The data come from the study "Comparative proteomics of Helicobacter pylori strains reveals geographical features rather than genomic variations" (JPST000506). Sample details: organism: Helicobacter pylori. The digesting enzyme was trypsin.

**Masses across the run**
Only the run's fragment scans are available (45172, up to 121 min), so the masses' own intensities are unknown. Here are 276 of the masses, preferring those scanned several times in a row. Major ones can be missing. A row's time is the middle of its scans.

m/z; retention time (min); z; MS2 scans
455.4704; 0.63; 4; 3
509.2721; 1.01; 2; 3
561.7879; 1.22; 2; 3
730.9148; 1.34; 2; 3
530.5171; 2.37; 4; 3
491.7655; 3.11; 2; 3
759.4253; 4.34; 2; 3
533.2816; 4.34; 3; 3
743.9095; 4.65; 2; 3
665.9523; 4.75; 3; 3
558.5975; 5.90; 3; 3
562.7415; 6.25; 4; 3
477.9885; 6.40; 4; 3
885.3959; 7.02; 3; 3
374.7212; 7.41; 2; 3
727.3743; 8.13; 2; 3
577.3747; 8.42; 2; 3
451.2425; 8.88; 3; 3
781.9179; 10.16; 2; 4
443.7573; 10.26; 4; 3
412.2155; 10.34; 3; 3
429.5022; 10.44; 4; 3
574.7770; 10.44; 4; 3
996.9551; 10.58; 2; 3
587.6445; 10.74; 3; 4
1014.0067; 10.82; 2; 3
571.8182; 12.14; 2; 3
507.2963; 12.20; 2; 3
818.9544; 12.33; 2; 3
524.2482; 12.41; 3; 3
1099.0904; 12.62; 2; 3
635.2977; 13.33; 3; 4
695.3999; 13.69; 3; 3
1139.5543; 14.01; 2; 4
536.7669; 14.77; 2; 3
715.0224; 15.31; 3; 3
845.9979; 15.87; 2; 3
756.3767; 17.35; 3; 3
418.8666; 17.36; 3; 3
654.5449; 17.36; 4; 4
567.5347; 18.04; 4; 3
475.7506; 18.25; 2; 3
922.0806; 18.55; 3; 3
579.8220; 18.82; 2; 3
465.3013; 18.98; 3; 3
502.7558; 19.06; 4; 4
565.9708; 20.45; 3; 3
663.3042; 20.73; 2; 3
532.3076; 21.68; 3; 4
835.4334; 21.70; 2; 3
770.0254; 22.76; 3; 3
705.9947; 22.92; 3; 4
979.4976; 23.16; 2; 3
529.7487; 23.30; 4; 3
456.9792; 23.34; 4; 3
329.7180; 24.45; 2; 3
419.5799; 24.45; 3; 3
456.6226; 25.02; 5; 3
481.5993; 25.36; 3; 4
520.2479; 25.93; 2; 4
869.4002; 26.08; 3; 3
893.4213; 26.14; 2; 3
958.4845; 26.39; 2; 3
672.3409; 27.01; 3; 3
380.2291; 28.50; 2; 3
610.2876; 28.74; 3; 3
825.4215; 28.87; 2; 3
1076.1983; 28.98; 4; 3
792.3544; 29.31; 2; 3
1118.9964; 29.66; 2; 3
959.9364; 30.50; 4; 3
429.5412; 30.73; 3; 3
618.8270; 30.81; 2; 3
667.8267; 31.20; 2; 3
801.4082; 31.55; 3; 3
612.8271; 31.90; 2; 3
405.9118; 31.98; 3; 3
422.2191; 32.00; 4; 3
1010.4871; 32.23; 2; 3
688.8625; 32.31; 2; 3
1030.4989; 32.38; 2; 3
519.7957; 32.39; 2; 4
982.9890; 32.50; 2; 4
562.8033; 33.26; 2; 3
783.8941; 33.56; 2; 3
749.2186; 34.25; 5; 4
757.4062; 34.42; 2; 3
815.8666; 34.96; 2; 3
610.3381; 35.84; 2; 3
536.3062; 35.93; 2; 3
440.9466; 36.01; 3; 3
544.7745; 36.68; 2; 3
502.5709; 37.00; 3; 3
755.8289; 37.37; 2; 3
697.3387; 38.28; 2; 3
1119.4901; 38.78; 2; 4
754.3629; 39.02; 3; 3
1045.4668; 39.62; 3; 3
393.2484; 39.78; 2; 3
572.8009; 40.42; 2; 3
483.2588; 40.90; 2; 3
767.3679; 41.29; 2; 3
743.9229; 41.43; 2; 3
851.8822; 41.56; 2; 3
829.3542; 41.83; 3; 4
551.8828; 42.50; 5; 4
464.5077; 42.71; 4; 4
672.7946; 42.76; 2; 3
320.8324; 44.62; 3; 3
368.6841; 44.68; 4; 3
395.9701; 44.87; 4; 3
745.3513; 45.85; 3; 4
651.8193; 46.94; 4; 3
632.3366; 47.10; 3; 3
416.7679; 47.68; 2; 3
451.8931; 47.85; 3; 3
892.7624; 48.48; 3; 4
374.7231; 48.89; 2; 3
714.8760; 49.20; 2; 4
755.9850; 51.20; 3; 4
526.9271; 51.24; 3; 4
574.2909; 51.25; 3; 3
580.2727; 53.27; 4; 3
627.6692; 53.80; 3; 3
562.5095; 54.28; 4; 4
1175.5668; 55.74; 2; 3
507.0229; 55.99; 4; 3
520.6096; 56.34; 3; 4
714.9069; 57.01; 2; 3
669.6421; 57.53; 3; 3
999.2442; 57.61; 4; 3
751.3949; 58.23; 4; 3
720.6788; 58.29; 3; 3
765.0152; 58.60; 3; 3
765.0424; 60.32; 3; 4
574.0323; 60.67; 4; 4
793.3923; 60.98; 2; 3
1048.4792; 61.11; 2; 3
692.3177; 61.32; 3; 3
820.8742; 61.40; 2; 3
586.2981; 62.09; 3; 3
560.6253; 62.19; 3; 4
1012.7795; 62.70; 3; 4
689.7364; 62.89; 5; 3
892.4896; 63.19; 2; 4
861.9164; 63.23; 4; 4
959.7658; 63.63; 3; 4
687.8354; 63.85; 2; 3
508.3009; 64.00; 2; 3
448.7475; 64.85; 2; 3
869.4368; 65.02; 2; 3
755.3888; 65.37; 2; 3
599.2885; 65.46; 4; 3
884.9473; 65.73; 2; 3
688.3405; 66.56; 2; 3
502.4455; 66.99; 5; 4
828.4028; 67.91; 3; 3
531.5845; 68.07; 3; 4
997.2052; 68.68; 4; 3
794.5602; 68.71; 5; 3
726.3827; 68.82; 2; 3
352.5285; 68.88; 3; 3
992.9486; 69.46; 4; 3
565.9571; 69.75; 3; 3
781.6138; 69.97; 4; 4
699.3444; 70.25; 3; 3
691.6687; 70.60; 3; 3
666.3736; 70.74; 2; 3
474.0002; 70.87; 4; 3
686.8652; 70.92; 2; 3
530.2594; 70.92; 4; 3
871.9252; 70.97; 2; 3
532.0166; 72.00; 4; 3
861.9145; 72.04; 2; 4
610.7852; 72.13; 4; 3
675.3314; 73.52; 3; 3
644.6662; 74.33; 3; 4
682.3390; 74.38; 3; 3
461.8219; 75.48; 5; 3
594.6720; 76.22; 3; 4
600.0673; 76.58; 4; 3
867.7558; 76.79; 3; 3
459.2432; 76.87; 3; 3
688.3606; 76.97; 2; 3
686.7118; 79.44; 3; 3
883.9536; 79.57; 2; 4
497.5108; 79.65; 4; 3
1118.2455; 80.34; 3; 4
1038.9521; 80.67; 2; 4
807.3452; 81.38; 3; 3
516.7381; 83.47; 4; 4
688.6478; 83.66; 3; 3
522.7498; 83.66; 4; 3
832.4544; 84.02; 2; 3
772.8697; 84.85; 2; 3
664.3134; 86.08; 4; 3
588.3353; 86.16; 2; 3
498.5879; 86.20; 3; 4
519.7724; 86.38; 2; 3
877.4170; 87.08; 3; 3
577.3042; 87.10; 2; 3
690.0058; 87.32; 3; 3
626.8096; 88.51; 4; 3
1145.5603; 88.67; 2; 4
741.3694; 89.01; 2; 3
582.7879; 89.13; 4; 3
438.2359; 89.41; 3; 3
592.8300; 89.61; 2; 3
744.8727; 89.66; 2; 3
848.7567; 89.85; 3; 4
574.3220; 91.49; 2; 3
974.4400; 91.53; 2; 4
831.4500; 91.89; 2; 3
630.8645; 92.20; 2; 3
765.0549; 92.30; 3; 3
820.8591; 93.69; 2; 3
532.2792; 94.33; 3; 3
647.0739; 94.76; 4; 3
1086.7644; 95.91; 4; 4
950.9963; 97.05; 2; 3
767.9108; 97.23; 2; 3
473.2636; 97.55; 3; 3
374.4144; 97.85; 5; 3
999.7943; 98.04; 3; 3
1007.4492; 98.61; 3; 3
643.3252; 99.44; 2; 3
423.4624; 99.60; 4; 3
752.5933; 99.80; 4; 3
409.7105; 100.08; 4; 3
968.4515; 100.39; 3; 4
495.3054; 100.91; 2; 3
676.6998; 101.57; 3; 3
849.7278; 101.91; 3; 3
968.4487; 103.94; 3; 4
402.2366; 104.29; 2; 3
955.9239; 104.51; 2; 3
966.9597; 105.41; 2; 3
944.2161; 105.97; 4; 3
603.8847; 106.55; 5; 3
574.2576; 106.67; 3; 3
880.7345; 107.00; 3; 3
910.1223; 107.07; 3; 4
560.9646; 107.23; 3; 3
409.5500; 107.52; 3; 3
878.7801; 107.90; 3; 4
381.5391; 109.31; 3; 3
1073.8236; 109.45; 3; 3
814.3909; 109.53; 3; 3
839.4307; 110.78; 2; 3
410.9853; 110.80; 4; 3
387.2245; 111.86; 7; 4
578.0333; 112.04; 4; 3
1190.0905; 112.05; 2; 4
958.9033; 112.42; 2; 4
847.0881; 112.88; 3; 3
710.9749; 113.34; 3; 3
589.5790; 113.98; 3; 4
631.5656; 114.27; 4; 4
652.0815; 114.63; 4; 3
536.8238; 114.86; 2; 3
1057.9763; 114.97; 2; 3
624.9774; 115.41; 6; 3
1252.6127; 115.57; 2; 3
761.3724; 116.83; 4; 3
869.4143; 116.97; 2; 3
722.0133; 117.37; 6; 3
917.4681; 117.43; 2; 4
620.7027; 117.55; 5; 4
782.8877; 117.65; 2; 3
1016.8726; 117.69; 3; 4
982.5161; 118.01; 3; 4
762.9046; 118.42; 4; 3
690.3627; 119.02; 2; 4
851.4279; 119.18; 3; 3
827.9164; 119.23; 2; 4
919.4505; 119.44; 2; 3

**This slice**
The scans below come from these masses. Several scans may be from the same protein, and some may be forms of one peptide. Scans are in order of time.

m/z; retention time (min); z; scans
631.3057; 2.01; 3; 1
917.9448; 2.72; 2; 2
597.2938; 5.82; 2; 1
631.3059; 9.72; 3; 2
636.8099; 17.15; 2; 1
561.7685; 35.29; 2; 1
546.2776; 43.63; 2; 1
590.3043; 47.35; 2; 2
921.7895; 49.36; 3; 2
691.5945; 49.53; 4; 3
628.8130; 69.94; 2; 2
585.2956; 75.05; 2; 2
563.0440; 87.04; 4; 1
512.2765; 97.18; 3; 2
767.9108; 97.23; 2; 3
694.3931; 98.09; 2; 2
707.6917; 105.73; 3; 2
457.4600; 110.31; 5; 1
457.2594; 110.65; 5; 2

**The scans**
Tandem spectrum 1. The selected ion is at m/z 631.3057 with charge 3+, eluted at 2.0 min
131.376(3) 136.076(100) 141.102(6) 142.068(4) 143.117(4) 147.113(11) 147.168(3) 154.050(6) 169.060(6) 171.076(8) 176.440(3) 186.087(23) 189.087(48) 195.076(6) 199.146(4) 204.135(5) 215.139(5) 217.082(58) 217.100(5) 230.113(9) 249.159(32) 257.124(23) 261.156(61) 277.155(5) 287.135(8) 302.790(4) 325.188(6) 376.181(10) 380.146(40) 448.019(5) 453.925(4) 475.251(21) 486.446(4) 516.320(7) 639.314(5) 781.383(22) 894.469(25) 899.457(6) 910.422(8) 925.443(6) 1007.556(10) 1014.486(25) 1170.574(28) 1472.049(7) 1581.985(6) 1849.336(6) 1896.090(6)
Fragment assignments: 136.076: imm Y; 147.113: y1; 186.087: internal QG; 189.087: a2; 204.135: y2; 215.139: internal IT; 217.082: b2; 230.113: internal TQ; 249.159: internal YI-CO; 277.155: internal YI; 287.135: internal TQG; 376.181: y3; 380.146: b3; 475.251: y4; 899.457: y8; 1014.486: y9; 1170.574: y11
Leading candidate: SEYITQGVDSSHIVD[Carbamidomethyl]GK (0.35) / SEYITQGVDSSHIVDGK[Carbamidomethyl] (0.35)
Protein: a variant or close relative of Superficial protein (hps, Q9ZBD3), if the peptide is right

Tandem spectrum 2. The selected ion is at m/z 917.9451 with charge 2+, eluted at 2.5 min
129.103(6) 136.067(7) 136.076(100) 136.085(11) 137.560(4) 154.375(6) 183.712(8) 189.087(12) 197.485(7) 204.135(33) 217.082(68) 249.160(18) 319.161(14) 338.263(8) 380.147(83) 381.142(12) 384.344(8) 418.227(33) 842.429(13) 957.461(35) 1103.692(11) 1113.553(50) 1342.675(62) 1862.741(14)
Fragment assignments: 129.103: y1-H2O; 136.076: imm Y; 189.087: a2; 204.135: y2; 217.082: b2; 319.161: y3; 380.147: b3; 418.227: y4; 842.429: y8; 957.461: y9; 1113.553: y11; 1342.675: y13
Leading candidate: SEYITQGVDSSHIVDGK (0.99)
Protein: a variant or close relative of Superficial protein (hps, Q9ZBD3)

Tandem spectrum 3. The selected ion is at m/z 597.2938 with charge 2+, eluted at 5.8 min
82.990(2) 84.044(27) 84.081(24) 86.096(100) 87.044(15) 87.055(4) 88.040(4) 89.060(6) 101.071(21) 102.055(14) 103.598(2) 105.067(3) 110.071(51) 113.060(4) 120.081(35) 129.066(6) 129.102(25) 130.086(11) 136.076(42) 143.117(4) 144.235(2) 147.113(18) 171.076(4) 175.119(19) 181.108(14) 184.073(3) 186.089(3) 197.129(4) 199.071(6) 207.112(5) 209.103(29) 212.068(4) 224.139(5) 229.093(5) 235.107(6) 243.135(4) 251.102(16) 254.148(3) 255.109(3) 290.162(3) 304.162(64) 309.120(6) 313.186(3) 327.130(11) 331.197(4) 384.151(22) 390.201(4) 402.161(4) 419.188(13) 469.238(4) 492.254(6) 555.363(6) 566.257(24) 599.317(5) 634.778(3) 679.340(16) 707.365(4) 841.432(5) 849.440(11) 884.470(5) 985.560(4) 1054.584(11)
Fragment assignments: 84.044: imm E-H2O; 86.096: imm L/I; 101.071: imm Q; 102.055: a1; 120.081: imm F; 175.119: y1; 186.089: internal QG; 199.071: b2-H2O; 304.162: y2; 327.130: b3-H2O; 384.151: b4-H2O; 402.161: b4; 419.188: y3; 566.257: y4; 679.340: y5; 849.440: y7
Leading candidate: ESQGIIFN[Deamidated]ER (0.99)
Protein: a variant or close relative of Polyribonucleotide nucleotidyltransferase (pnp, O25812)

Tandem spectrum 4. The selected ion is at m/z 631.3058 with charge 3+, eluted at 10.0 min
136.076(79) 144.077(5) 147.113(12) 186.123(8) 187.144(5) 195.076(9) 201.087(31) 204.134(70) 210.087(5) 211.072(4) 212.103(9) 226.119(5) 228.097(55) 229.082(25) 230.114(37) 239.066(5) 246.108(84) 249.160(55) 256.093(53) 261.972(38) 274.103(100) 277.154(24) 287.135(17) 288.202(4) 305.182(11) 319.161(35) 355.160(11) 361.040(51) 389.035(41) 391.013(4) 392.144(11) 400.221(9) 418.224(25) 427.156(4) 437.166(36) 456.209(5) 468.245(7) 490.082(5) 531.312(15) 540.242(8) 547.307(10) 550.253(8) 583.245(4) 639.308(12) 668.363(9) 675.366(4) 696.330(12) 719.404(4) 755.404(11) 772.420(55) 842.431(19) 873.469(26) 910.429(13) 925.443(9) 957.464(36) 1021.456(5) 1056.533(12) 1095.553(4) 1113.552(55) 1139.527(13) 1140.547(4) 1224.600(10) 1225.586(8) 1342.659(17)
Relative to scan 2, the neutral mass is about 57.02 Da heavier. The peaks in common include that scan's y2, y3, y8, y9, y11 and y13. Shifted by that mass: that scan's b2 to 274.103, b3 to 437.166.
Fragment assignments: 136.076: imm Y; 147.113: y1; 186.123: y2-H2O; 204.134: y2; 212.103: internal TQ-H2O; 230.114: internal TQ; 246.108: a2; 249.160: internal YI-CO; 256.093: b2-H2O; 274.103: b2; 277.154: internal YI; 287.135: internal TQG; 319.161: y3; 400.221: y4-H2O; 427.156: internal DSSH; 437.166: b3; 531.312: y5; 550.253: b4; 755.404: y7; 842.431: y8; 957.464: y9; 1056.533: y10; 1113.552: y11; 1342.659: y13
Leading candidate: [Carbamidomethyl]-SEYITQGVDSSHIVDGK (0.70)
Protein: a variant or close relative of Superficial protein (hps, Q9ZBD3), if the peptide is right

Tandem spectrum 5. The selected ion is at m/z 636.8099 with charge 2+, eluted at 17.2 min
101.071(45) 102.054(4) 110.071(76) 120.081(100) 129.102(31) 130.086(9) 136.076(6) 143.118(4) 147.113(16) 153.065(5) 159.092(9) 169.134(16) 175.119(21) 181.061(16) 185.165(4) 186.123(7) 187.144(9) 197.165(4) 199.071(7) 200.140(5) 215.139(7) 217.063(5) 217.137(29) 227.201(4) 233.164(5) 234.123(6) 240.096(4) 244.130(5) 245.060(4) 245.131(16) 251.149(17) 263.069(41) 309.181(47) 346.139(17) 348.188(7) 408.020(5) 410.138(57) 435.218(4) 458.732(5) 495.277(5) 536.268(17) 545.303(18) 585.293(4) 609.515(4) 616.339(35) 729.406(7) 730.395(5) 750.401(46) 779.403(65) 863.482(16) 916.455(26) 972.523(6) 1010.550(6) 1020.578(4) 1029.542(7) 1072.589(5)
Fragment assignments: 120.081: imm F; 129.102: y1-H2O; 130.086: y1-NH3; 147.113: y1; 199.071: b2-CH4SO; 244.130: y2-NH3; 245.060: b2-H2O; 263.069: b2; 346.139: b3-CH4SO; 348.188: y3; 410.138: b3; 435.218: y4; 536.268: y5; 750.401: y7; 863.482: y8; 1010.550: y9
Leading candidate: M[Oxidation]DFITITSSNK (0.99)
Protein: a variant or close relative of Polyribonucleotide nucleotidyltransferase (pnp, O25812)
Probably co-isolated: LMLHYAGELAR (2+), giving 175.119: y1; 245.131: b2; 495.277: b4; 545.303: y5; 616.339: y6; 779.403: y7; 1029.542: y9

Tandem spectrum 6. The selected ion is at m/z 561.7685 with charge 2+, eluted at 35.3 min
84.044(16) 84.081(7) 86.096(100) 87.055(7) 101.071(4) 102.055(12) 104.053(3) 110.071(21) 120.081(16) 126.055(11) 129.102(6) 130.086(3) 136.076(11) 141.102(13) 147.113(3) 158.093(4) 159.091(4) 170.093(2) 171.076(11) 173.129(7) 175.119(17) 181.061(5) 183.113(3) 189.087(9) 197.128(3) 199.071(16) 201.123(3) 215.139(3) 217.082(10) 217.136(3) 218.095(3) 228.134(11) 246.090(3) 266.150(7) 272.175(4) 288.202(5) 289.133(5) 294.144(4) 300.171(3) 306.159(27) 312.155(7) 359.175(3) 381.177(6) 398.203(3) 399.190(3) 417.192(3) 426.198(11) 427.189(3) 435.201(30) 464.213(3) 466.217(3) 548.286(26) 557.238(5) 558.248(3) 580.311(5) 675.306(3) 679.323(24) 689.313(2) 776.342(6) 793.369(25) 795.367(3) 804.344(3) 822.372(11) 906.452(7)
Fragment assignments: 84.044: imm E-H2O; 86.096: imm L/I; 87.055: imm N; 102.055: a1; 104.053: imm M; 158.093: y1-NH3; 173.129: internal SL-CO; 175.119: y1; 183.113: internal SL-H2O; 189.087: a2; 199.071: b2-H2O; 201.123: internal SL; 217.082: b2; 218.095: internal NM-CO; 228.134: internal LN; 246.090: internal NM; 289.133: y2-NH3; 306.159: y2; 312.155: b3-H2O; 359.175: internal LNM; 417.192: y3-H2O; 426.198: b4-H2O; 435.201: y3; 548.286: y4; 557.238: b5-H2O; 679.323: y5; 776.342: y6-NH3; 793.369: y6; 906.452: y7
Leading candidate: ESLNMIEMR (0.99)
Protein: Polyribonucleotide nucleotidyltransferase (pnp, O25812)

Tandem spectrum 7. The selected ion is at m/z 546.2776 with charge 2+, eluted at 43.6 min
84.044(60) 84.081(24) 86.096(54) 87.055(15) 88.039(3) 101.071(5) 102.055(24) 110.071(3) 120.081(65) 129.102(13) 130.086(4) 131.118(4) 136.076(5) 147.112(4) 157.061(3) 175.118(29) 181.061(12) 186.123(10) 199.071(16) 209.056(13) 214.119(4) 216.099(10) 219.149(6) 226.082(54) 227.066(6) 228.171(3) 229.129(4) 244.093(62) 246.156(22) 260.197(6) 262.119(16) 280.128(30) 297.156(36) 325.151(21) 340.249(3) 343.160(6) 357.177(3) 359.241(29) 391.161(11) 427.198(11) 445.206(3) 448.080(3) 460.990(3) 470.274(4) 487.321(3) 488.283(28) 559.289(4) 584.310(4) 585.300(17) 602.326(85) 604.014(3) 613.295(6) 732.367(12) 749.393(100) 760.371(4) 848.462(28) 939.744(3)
Fragment assignments: 84.044: imm E-H2O; 86.096: imm L/I; 87.055: imm N; 102.055: a1; 120.081: imm F; 175.118: y1; 186.123: internal NV-CO; 214.119: internal NV; 216.099: a2; 226.082: b2-H2O; 227.066: b2-NH3; 229.129: y2-NH3; 244.093: b2; 246.156: y2; 262.119: internal FN; 325.151: b3-H2O; 343.160: b3; 357.177: internal NEI; 359.241: y3; 391.161: internal FNE; 470.274: y4-H2O; 488.283: y4; 584.310: y5-H2O; 585.300: y5-NH3; 602.326: y5; 732.367: y6-NH3; 749.393: y6; 848.462: y7
Leading candidate: ENVFNEIAR (0.99)
Protein: Polyribonucleotide nucleotidyltransferase (pnp, O25812)

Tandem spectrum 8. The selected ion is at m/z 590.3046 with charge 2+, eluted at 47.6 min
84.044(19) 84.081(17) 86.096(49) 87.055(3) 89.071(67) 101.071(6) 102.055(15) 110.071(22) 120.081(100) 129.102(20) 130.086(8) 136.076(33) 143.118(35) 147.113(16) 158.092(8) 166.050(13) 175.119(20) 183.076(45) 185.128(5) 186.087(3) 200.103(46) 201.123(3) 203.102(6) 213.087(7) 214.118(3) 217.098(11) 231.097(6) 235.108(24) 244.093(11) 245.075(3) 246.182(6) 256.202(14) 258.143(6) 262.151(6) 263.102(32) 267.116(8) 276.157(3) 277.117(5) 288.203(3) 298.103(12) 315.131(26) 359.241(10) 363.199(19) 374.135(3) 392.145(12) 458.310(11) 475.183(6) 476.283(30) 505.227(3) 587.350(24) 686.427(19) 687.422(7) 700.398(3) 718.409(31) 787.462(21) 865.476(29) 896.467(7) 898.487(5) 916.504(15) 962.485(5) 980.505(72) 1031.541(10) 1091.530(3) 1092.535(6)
Fragment assignments: 84.044: imm E-H2O; 86.096: imm L/I; 101.071: imm Q; 102.055: imm E; 120.081: imm F; 158.092: y1-NH3; 175.119: y1; 183.076: b2-NH3; 200.103: b2; 235.108: internal DF-CO; 244.093: internal QD; 262.151: y2; 263.102: internal DF; 277.117: internal FE; 298.103: b3-NH3; 315.131: b3; 363.199: y3; 374.135: internal DFE-H2O; 392.145: internal DFE; 476.283: y4; 505.227: internal DFEI; 700.398: y6-H2O; 718.409: y6; 865.476: y7; 962.485: y8-H2O; 980.505: y8; 1091.530: y9-NH3
Leading candidate: AQDFEILTSR (0.99)
Protein: Polyribonucleotide nucleotidyltransferase (pnp, O25812)

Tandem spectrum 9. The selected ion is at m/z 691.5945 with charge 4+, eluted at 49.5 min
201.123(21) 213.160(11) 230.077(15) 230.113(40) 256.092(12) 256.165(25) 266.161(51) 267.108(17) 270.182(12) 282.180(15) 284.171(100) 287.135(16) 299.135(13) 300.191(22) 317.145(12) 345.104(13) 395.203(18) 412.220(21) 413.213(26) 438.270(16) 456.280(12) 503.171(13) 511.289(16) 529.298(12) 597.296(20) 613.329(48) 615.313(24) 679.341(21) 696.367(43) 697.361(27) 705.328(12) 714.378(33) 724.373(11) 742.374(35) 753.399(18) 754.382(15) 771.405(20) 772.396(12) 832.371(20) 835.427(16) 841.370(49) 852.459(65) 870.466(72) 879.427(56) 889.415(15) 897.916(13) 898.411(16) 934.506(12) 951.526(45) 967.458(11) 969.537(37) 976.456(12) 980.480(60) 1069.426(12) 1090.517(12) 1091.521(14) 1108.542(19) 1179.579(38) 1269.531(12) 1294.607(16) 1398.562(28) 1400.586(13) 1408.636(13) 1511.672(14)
Fragment assignments: 201.123: internal SL; 213.160: internal LV; 230.077: internal DN; 230.113: internal QT; 256.165: internal VVG; 266.161: y2-H2O; 267.108: internal HE; 270.182: internal GVL; 282.180: internal SLV-H2O; 284.171: y2; 287.135: b3; 299.135: internal TQS-H2O; 300.191: internal SLV; 317.145: internal TQS; 345.104: internal DND; 395.203: y3-H2O; 413.213: y3; 597.296: b6-H2O; 613.329: y5; 615.313: b6; 696.367: b7-H2O; 697.361: b7-NH3; 714.378: b7; 742.374: y6; 832.371: y15-H2O++; 841.370: y15++; 852.459: b9-H2O; 870.466: b9; 879.427: y7; 897.916: y16++; 898.411: y16++ iso1; 951.526: b10-H2O; 967.458: y18-NH3++; 969.537: b10; 980.480: y8; 1090.517: y9-H2O; 1091.521: y9-NH3; 1108.542: y9; 1179.579: y10; 1294.607: y11; 1408.636: y12
Leading candidate: GQTQSLVVGVLGTDNDAQTHESLEHK (0.99)
Protein: Polyribonucleotide nucleotidyltransferase (pnp, O25812)

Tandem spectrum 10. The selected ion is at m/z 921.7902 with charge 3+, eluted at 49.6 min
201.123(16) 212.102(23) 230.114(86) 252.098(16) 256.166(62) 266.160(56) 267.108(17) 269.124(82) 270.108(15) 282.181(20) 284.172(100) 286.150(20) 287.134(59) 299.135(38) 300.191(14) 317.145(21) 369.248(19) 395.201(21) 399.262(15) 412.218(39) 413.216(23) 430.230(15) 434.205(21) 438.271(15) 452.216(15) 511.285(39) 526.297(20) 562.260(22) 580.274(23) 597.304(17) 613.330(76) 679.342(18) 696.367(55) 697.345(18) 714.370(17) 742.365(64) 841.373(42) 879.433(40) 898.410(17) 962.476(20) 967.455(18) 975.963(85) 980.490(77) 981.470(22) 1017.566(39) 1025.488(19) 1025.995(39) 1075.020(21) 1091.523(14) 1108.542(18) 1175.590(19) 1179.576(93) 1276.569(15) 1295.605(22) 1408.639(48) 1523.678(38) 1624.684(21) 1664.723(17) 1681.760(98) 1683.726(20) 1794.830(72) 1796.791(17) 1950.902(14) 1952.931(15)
The same neutral mass as scan 9, in a different charge state and at about the same time. Shared peaks include that scan's y5, y6, y7, y8, y9, y10, y12 and y15++.
Fragment assignments: 201.123: internal SL; 212.102: internal QT-H2O; 230.114: internal QT; 256.166: internal VVG; 266.160: y2-H2O; 267.108: internal HE; 269.124: b3-H2O; 270.108: b3-NH3; 282.181: internal SLV-H2O; 284.172: y2; 287.134: b3; 299.135: internal TQS-H2O; 300.191: internal SLV; 317.145: internal TQS; 369.248: internal LVVG; 395.201: y3-H2O; 399.262: internal SLVV; 413.216: y3; 430.230: internal TQSL; 526.297: y4; 597.304: b6-H2O; 613.330: y5; 696.367: b7-H2O; 697.345: b7-NH3; 714.370: b7; 742.365: y6; 841.373: y15++; 879.433: y7; 962.476: y8-H2O; 967.455: y18-NH3++; 975.963: y18++; 980.490: y8; 1025.488: y19++; 1025.995: y19++ iso1; 1075.020: y20++; 1091.523: y9-NH3; 1108.542: y9; 1179.576: y10; 1276.569: y11-H2O; 1408.639: y12; 1523.678: y13; 1664.723: y15-NH3; 1681.760: y15; 1794.830: y16; 1950.902: y18
Leading candidate: GQTQSLVVGVLGTDNDAQTHESLEHK (0.99)
Protein: Polyribonucleotide nucleotidyltransferase (pnp, O25812)

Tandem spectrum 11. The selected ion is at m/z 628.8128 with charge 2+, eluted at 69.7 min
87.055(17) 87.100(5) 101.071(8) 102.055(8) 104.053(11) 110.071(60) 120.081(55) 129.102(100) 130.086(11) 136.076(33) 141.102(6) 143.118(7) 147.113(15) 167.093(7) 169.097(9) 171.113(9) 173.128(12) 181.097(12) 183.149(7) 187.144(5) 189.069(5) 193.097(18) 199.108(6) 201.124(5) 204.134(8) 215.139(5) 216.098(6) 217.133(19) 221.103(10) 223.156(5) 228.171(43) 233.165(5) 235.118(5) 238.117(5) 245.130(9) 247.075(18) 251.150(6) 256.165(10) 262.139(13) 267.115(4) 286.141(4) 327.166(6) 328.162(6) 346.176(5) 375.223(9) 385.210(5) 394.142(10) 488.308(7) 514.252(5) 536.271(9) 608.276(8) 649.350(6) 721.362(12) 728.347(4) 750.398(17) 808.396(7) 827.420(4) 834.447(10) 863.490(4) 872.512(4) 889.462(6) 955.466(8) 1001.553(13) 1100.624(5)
Compared with scan 5, this peptide measures about 15.99 Da lighter. Shared peaks include scan 5's y1, y5, y7 and y8. Shifted by that mass: scan 5's b2 to 247.075, b3 to 394.142.
Fragment assignments: 87.055: imm N; 104.053: imm M; 120.081: imm F; 129.102: y1-H2O; 130.086: y1-NH3; 147.113: y1; 247.075: b2; 394.142: b3; 536.271: y5; 608.276: b5; 649.350: y6; 721.362: b6; 750.398: y7; 863.490: y8
Leading candidate: MDFITITSSNK (0.99)
Protein: a variant or close relative of Polyribonucleotide nucleotidyltransferase (pnp, O25812)

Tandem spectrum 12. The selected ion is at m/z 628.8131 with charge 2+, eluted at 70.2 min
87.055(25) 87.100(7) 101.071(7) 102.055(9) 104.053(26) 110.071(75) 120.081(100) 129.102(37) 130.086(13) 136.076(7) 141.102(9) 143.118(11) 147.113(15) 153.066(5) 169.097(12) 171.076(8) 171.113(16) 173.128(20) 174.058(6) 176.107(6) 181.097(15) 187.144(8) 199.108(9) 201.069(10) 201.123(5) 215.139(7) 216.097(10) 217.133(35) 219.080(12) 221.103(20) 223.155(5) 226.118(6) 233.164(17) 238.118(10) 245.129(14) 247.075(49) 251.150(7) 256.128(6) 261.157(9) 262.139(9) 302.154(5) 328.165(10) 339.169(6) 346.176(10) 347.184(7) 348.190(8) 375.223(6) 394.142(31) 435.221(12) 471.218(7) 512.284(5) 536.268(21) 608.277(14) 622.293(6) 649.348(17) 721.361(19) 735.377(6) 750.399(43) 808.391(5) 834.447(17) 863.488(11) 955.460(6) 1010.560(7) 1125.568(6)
Same precursor as scan 11. Recurring here: that scan's b3, b5, b6, y1, y5, y6, y7 and y8.
Fragment assignments: 87.055: imm N; 104.053: imm M; 120.081: imm F; 129.102: y1-H2O; 130.086: y1-NH3; 147.113: y1; 187.144: internal IT-CO; 215.139: internal IT; 219.080: a2; 247.075: b2; 261.157: y2; 348.190: y3; 394.142: b3; 435.221: y4; 536.268: y5; 608.277: b5; 649.348: y6; 721.361: b6; 750.399: y7; 863.488: y8; 1010.560: y9; 1125.568: y10
Leading candidate: MDFITITSSNK (0.99)
Protein: a variant or close relative of Polyribonucleotide nucleotidyltransferase (pnp, O25812)

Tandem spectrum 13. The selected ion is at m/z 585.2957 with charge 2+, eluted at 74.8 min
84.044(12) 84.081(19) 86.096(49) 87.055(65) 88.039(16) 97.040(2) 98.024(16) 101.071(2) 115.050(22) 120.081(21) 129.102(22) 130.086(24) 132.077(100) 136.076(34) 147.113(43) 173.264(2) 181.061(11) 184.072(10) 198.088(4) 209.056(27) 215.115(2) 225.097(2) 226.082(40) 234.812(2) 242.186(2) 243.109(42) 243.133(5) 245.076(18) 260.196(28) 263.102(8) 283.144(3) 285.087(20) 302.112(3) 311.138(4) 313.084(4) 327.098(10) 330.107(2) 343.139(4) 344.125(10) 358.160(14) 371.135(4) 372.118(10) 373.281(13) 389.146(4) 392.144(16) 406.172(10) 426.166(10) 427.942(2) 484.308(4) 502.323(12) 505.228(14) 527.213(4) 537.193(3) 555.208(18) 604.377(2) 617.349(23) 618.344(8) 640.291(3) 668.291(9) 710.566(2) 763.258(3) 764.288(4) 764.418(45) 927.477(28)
Fragment assignments: 84.044: imm E-H2O; 84.081: imm K-NH3; 86.096: imm L/I; 87.055: a1; 88.039: imm D; 101.071: imm Q; 120.081: imm F; 129.102: y1-H2O; 130.086: y1-NH3; 136.076: imm Y; 147.113: y1; 215.115: a2; 225.097: b2-H2O; 226.082: b2-NH3; 242.186: y2-H2O; 243.109: b2; 243.133: internal EI; 245.076: internal DE; 260.196: y2; 263.102: internal FD; 283.144: internal YF-CO; 311.138: internal YF; 358.160: internal DEI; 373.281: y3; 389.146: b3-NH3; 392.144: internal FDE; 406.172: b3; 426.166: internal YFD; 484.308: y4-H2O; 502.323: y4; 505.228: internal FDEI; 555.208: internal YFDE; 617.349: y5; 764.418: y6; 927.477: y7
Leading candidate: NQYFDEIIK (0.99)
Protein: Polyribonucleotide nucleotidyltransferase (pnp, O25812)

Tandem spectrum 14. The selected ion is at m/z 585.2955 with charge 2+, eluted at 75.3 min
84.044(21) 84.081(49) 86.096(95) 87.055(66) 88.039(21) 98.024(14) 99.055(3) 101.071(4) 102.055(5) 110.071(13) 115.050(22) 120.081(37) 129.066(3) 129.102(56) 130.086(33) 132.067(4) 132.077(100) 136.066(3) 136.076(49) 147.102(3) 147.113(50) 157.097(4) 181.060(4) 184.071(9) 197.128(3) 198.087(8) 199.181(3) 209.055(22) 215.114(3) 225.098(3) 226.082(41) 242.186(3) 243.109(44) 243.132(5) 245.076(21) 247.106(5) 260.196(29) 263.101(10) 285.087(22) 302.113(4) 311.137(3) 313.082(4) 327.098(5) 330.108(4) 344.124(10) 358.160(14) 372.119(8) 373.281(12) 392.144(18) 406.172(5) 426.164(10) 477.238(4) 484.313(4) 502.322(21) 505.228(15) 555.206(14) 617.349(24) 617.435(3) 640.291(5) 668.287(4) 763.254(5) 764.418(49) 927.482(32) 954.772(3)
Same precursor as scan 13. The peaks in common include scan 13's b3, y1, y2, y3, y4, y5, y6 and y7.
Fragment assignments: 84.044: imm E-H2O; 84.081: imm K-NH3; 86.096: imm L/I; 87.055: a1; 88.039: imm D; 101.071: imm Q; 102.055: imm E; 120.081: imm F; 129.102: y1-H2O; 130.086: y1-NH3; 136.076: imm Y; 147.113: y1; 215.114: a2; 225.098: b2-H2O; 226.082: b2-NH3; 242.186: y2-H2O; 243.109: b2; 243.132: internal EI; 245.076: internal DE; 260.196: y2; 263.101: internal FD; 311.137: internal YF; 358.160: internal DEI; 373.281: y3; 392.144: internal FDE; 406.172: b3; 426.164: internal YFD; 484.313: y4-H2O; 502.322: y4; 505.228: internal FDEI; 555.206: internal YFDE; 617.349: y5; 764.418: y6; 927.482: y7
Leading candidate: NQYFDEIIK (0.99)
Protein: Polyribonucleotide nucleotidyltransferase (pnp, O25812)

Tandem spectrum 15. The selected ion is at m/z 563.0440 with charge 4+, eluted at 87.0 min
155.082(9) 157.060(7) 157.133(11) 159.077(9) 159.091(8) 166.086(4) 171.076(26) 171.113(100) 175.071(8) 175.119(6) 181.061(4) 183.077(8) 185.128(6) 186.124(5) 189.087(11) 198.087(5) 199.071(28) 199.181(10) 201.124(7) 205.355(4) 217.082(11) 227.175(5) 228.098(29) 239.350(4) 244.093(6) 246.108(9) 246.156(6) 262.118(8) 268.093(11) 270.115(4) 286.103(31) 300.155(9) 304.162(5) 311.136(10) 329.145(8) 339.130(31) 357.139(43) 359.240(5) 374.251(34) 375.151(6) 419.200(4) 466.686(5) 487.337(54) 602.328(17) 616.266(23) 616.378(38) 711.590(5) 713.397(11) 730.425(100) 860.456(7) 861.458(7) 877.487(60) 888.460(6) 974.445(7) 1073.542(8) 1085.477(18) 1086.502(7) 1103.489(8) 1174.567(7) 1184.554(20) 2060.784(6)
Fragment assignments: 157.060: internal SS-H2O; 157.133: internal AL-CO; 159.077: internal SA; 171.113: b2; 175.071: internal SS; 185.128: internal AL; 189.087: internal ES-CO; 199.071: internal ES-H2O; 201.124: internal LS; 217.082: internal ES; 228.098: internal SSA-H2O; 244.093: internal EN; 246.108: internal SSA; 262.118: internal FN; 300.155: b3; 374.251: y3; 375.151: internal ESSA; 487.337: y4; 616.378: y5; 713.397: y6-NH3; 730.425: y6; 860.456: y7-NH3; 861.458: y7-NH3 iso1; 877.487: y7
Leading candidate: GIESSALSERENVFNEIARK (0.90)
Protein: Polyribonucleotide nucleotidyltransferase (pnp, O25812)

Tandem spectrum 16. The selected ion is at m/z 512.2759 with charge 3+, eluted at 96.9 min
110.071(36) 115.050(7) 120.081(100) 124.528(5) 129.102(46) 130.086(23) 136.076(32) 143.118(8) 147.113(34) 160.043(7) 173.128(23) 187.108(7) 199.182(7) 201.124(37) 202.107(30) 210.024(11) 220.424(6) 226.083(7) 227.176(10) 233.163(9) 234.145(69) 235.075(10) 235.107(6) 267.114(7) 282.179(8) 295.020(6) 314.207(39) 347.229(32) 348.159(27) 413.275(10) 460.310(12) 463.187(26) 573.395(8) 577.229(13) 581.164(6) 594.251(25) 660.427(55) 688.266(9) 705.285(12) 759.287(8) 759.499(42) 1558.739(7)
Fragment assignments: 129.102: y1-H2O; 130.086: y1-NH3; 147.113: y1; 173.128: internal SL-CO; 187.108: internal VS; 199.182: internal IL-CO; 201.124: internal SL; 227.176: internal IL; 234.145: y2; 235.075: b2; 314.207: internal SIL; 347.229: y3; 348.159: b3; 413.275: internal VSIL; 460.310: y4; 463.187: b4; 573.395: y5; 577.229: b5; 660.427: y6; 688.266: b6-NH3; 705.285: b6; 759.499: y7
Leading candidate: M[Oxidation]SLDNQAVSILISK (0.99)
Protein: Superficial protein (hps, Q9ZBD3)

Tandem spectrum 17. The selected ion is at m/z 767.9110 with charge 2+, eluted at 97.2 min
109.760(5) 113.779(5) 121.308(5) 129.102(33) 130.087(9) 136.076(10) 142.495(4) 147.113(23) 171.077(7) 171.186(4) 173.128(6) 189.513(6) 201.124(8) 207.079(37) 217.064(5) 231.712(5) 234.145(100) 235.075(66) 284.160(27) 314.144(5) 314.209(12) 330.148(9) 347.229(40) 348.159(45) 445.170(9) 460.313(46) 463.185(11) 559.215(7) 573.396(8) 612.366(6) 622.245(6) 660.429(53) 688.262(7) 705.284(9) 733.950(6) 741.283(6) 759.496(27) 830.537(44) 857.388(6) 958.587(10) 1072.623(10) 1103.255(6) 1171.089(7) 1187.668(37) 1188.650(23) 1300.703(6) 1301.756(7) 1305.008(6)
Same neutral mass as scan 16, in a different charge state and at about the same time. Shared peaks include scan 16's b6, y1, y2, y3, y4, y5, y6 and y7.
Fragment assignments: 129.102: y1-H2O; 130.087: y1-NH3; 147.113: y1; 171.077: b2-CH4SO; 173.128: internal SL-CO; 201.124: internal SL; 207.079: a2; 217.064: b2-H2O; 234.145: y2; 235.075: b2; 284.160: b3-CH4SO; 314.144: internal NQA; 314.209: internal SIL; 330.148: b3-H2O; 347.229: y3; 348.159: b3; 445.170: b4-H2O; 460.313: y4; 463.185: b4; 559.215: b5-H2O; 573.396: y5; 660.429: y6; 688.262: b6-NH3; 705.284: b6; 759.496: y7; 830.537: y8; 857.388: b8-H2O; 958.587: y9; 1187.668: y11
Leading candidate: M[Oxidation]SLDNQAVSILISK (0.99)
Protein: Superficial protein (hps, Q9ZBD3)

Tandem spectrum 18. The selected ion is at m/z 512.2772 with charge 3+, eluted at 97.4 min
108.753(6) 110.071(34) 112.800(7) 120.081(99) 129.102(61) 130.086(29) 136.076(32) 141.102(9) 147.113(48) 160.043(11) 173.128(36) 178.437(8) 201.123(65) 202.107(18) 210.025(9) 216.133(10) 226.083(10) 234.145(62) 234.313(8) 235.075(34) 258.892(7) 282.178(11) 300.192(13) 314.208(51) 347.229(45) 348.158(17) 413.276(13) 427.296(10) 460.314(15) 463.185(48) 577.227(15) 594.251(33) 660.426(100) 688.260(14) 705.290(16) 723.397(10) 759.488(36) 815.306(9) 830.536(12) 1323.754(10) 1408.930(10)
Same neutral mass as scan 17, in a different charge state and at about the same time. The peaks in common include scan 17's b6, y1, y2, y3, y4, y6, y7 and y8.
Fragment assignments: 129.102: y1-H2O; 130.086: y1-NH3; 147.113: y1; 173.128: internal SL-CO; 201.123: internal SL; 216.133: y2-H2O; 234.145: y2; 235.075: b2; 282.178: internal VSI-H2O; 300.192: internal VSI; 314.208: internal SIL; 347.229: y3; 348.158: b3; 413.276: internal VSIL; 460.314: y4; 463.185: b4; 577.227: b5; 660.426: y6; 688.260: b6-NH3; 705.290: b6; 759.488: y7; 830.536: y8
Leading candidate: M[Oxidation]SLDNQAVSILISK (0.99)
Protein: Superficial protein (hps, Q9ZBD3)

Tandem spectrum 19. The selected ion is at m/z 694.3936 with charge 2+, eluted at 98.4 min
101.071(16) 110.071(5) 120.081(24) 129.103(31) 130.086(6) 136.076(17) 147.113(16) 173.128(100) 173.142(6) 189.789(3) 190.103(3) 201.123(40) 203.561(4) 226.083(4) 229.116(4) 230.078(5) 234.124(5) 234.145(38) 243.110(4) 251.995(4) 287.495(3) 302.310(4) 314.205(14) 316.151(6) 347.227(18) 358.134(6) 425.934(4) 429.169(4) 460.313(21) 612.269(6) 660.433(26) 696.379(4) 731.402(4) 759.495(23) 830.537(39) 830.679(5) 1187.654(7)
Relative to scan 16, this peptide measures about 147.03 Da lighter. The peaks in common include that scan's y1, y2, y3, y4, y6 and y7. Shifted by that mass: that scan's b3 to 201.123 (b2 here), b4 to 316.151 (b3 here).
Fragment assignments: 101.071: imm Q; 129.103: y1-H2O; 130.086: y1-NH3; 147.113: y1; 173.128: a2; 201.123: b2; 229.116: internal LD; 230.078: internal DN; 234.145: y2; 243.110: internal NQ; 314.205: internal SIL; 316.151: b3; 347.227: y3; 358.134: internal DNQ; 460.313: y4; 612.269: b6-NH3; 660.433: y6; 759.495: y7; 830.537: y8; 1187.654: y11
Leading candidate: SLDNQAVSILISK (0.99)
Protein: Superficial protein (hps, Q9ZBD3)

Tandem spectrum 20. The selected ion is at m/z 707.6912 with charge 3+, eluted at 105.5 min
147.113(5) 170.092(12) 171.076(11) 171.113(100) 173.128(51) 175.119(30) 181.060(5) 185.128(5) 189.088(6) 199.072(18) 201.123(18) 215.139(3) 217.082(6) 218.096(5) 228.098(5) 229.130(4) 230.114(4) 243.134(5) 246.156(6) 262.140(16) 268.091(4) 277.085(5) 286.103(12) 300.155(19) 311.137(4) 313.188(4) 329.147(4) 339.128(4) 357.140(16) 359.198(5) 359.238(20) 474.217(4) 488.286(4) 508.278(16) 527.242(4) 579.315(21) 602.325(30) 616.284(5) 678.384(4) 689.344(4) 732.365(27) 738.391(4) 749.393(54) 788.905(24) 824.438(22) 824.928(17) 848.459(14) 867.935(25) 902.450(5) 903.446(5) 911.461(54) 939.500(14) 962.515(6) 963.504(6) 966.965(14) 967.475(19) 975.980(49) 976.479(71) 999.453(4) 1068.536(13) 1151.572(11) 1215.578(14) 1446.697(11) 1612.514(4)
Against scan 15, the neutral mass is about 128.10 Da lighter. The peaks in common include scan 15's b2 and b3. Moved by the same mass: scan 15's y3 to 246.156 (y2 here), y4 to 359.238 (y3 here), y5 to 488.286 (y4 here), y6 to 602.325 (y5 here), y7 to 749.393 (y6 here).
Fragment assignments: 171.113: b2; 173.128: internal LS-CO; 175.119: y1; 185.128: internal AL; 189.088: internal ES-CO; 199.072: internal ES-H2O; 201.123: internal LS; 215.139: internal IE-CO; 217.082: internal ES; 229.130: y2-NH3; 243.134: internal IE; 246.156: y2; 300.155: b3; 359.238: y3; 474.217: b5; 488.286: y4; 527.242: b6-H2O; 602.325: y5; 732.365: y12++; 749.393: y6; 788.905: y13++; 824.438: y14++; 848.459: y7; 867.935: y15++; 902.450: y16-H2O++; 911.461: y16++; 962.515: y8; 966.965: y17-H2O++; 967.475: y17-NH3++; 975.980: y17++; 976.479: y17++ iso1; 1446.697: y12-NH3
Leading candidate: GIESSALSERENVFNEIAR (0.99)
Protein: Polyribonucleotide nucleotidyltransferase (pnp, O25812)

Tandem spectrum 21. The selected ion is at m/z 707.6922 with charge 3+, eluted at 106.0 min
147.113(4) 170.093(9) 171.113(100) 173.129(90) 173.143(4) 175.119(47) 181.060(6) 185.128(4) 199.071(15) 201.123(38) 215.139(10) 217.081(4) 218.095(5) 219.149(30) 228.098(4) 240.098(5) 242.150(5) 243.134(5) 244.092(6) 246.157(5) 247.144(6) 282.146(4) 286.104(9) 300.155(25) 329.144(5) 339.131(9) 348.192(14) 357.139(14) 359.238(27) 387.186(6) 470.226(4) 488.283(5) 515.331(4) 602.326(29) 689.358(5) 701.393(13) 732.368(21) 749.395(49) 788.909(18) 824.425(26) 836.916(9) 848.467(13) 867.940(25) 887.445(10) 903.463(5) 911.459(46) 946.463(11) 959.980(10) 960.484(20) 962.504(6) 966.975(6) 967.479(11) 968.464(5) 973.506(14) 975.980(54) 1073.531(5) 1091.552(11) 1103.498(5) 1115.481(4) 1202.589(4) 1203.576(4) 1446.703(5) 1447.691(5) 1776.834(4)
The same precursor as scan 20. Shared peaks include that scan's y7, y8, y12++, y13++, y14++, y15++, y16++ and y17++.
Fragment assignments: 171.113: b2; 173.129: internal LS-CO; 175.119: y1; 185.128: internal AL; 199.071: internal ES-H2O; 201.123: internal LS; 215.139: internal IE-CO; 217.081: internal ES; 219.149: internal VF-CO; 243.134: internal IE; 244.092: internal EN; 246.157: y2; 247.144: internal VF; 282.146: b3-H2O; 300.155: b3; 359.238: y3; 387.186: b4; 488.283: y4; 602.326: y5; 732.368: y12++; 749.395: y6; 788.909: y13++; 824.425: y14++; 848.467: y7; 867.940: y15++; 911.459: y16++; 962.504: y8; 966.975: y17-H2O++; 967.479: y17-H2O++ iso1; 975.980: y17++; 1073.531: y9-H2O; 1091.552: y9; 1446.703: y12-NH3
Leading candidate: GIESSALSERENVFNEIAR (0.99)
Protein: Polyribonucleotide nucleotidyltransferase (pnp, O25812)

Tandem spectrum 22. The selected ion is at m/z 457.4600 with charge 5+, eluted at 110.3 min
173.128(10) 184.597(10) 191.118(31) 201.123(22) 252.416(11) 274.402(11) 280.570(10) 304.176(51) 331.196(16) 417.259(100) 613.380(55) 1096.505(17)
Fragment assignments: 173.128: internal VT-CO; 201.123: internal VT; 304.176: b2; 417.259: b3; 613.380: b5
Leading candidate: FRIPVTPGDRLEYHLEVLK picked at isotope +1 (0.45)
Protein: 3-hydroxyacyl-[acyl-carrier-protein] dehydratase FabZ (fabZ, O25928), if the peptide is right

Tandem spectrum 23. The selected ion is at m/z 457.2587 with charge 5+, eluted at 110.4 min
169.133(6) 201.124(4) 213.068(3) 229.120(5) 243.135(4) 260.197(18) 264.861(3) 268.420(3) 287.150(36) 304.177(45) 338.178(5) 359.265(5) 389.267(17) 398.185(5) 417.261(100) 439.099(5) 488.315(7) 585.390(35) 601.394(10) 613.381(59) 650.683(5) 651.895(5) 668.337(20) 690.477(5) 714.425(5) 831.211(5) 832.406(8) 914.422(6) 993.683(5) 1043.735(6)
Fragment assignments: 201.124: internal VT; 229.120: internal EV; 243.135: internal LE; 260.197: y2; 287.150: b2-NH3; 304.177: b2; 359.265: y3; 389.267: a3; 417.261: b3; 585.390: a5; 601.394: y5; 613.381: b5; 668.337: internal PGDRLE; 714.425: b6
Leading candidate: FRIPVTPGDRLEYHLEVLK (0.90)
Protein: 3-hydroxyacyl-[acyl-carrier-protein] dehydratase FabZ (fabZ, O25928)

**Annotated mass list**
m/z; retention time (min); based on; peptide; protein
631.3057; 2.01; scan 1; SEYITQGVDSSHIVD[Carbamidomethyl]GK (only a guess); a variant or close relative of hps, if the peptide is right
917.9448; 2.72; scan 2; SEYITQGVDSSHIVDGK; a variant or close relative of hps
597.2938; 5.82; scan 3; ESQGIIFN[Deamidated]ER; a variant or close relative of pnp
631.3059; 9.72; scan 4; [Carbamidomethyl]-SEYITQGVDSSHIVDGK (uncertain); a variant or close relative of hps, if the peptide is right
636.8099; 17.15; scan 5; M[Oxidation]DFITITSSNK; a variant or close relative of pnp
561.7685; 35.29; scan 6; ESLNMIEMR; pnp
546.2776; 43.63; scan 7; ENVFNEIAR; pnp
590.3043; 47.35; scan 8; AQDFEILTSR; pnp
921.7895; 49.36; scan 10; GQTQSLVVGVLGTDNDAQTHESLEHK; pnp
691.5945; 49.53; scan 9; GQTQSLVVGVLGTDNDAQTHESLEHK; pnp
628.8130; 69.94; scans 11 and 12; MDFITITSSNK; a variant or close relative of pnp
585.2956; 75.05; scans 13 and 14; NQYFDEIIK; pnp
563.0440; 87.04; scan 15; GIESSALSERENVFNEIARK; pnp
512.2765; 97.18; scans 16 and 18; M[Oxidation]SLDNQAVSILISK; hps
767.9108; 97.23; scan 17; M[Oxidation]SLDNQAVSILISK; hps
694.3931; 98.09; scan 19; SLDNQAVSILISK; hps
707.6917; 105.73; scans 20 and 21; GIESSALSERENVFNEIAR; pnp
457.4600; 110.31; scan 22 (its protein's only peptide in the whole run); FRIPVTPGDRLEYHLEVLK picked at isotope +1 (only a guess); fabZ, if the peptide is right (rests on one peptide)
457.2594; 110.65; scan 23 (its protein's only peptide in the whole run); FRIPVTPGDRLEYHLEVLK; fabZ (rests on one peptide)

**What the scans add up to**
- Scans 2, 16, 17, 18 and 19: 3 peptides of Superficial protein (hps, Q9ZBD3) or of its close relatives. Scans 1 and 4 may belong here too.
- Scans 3, 5, 6, 7, 8, 9, 10, 11, 12, 13, 14, 15, 20 and 21: 9 peptides of Polyribonucleotide nucleotidyltransferase (pnp, O25812) or of its close relatives.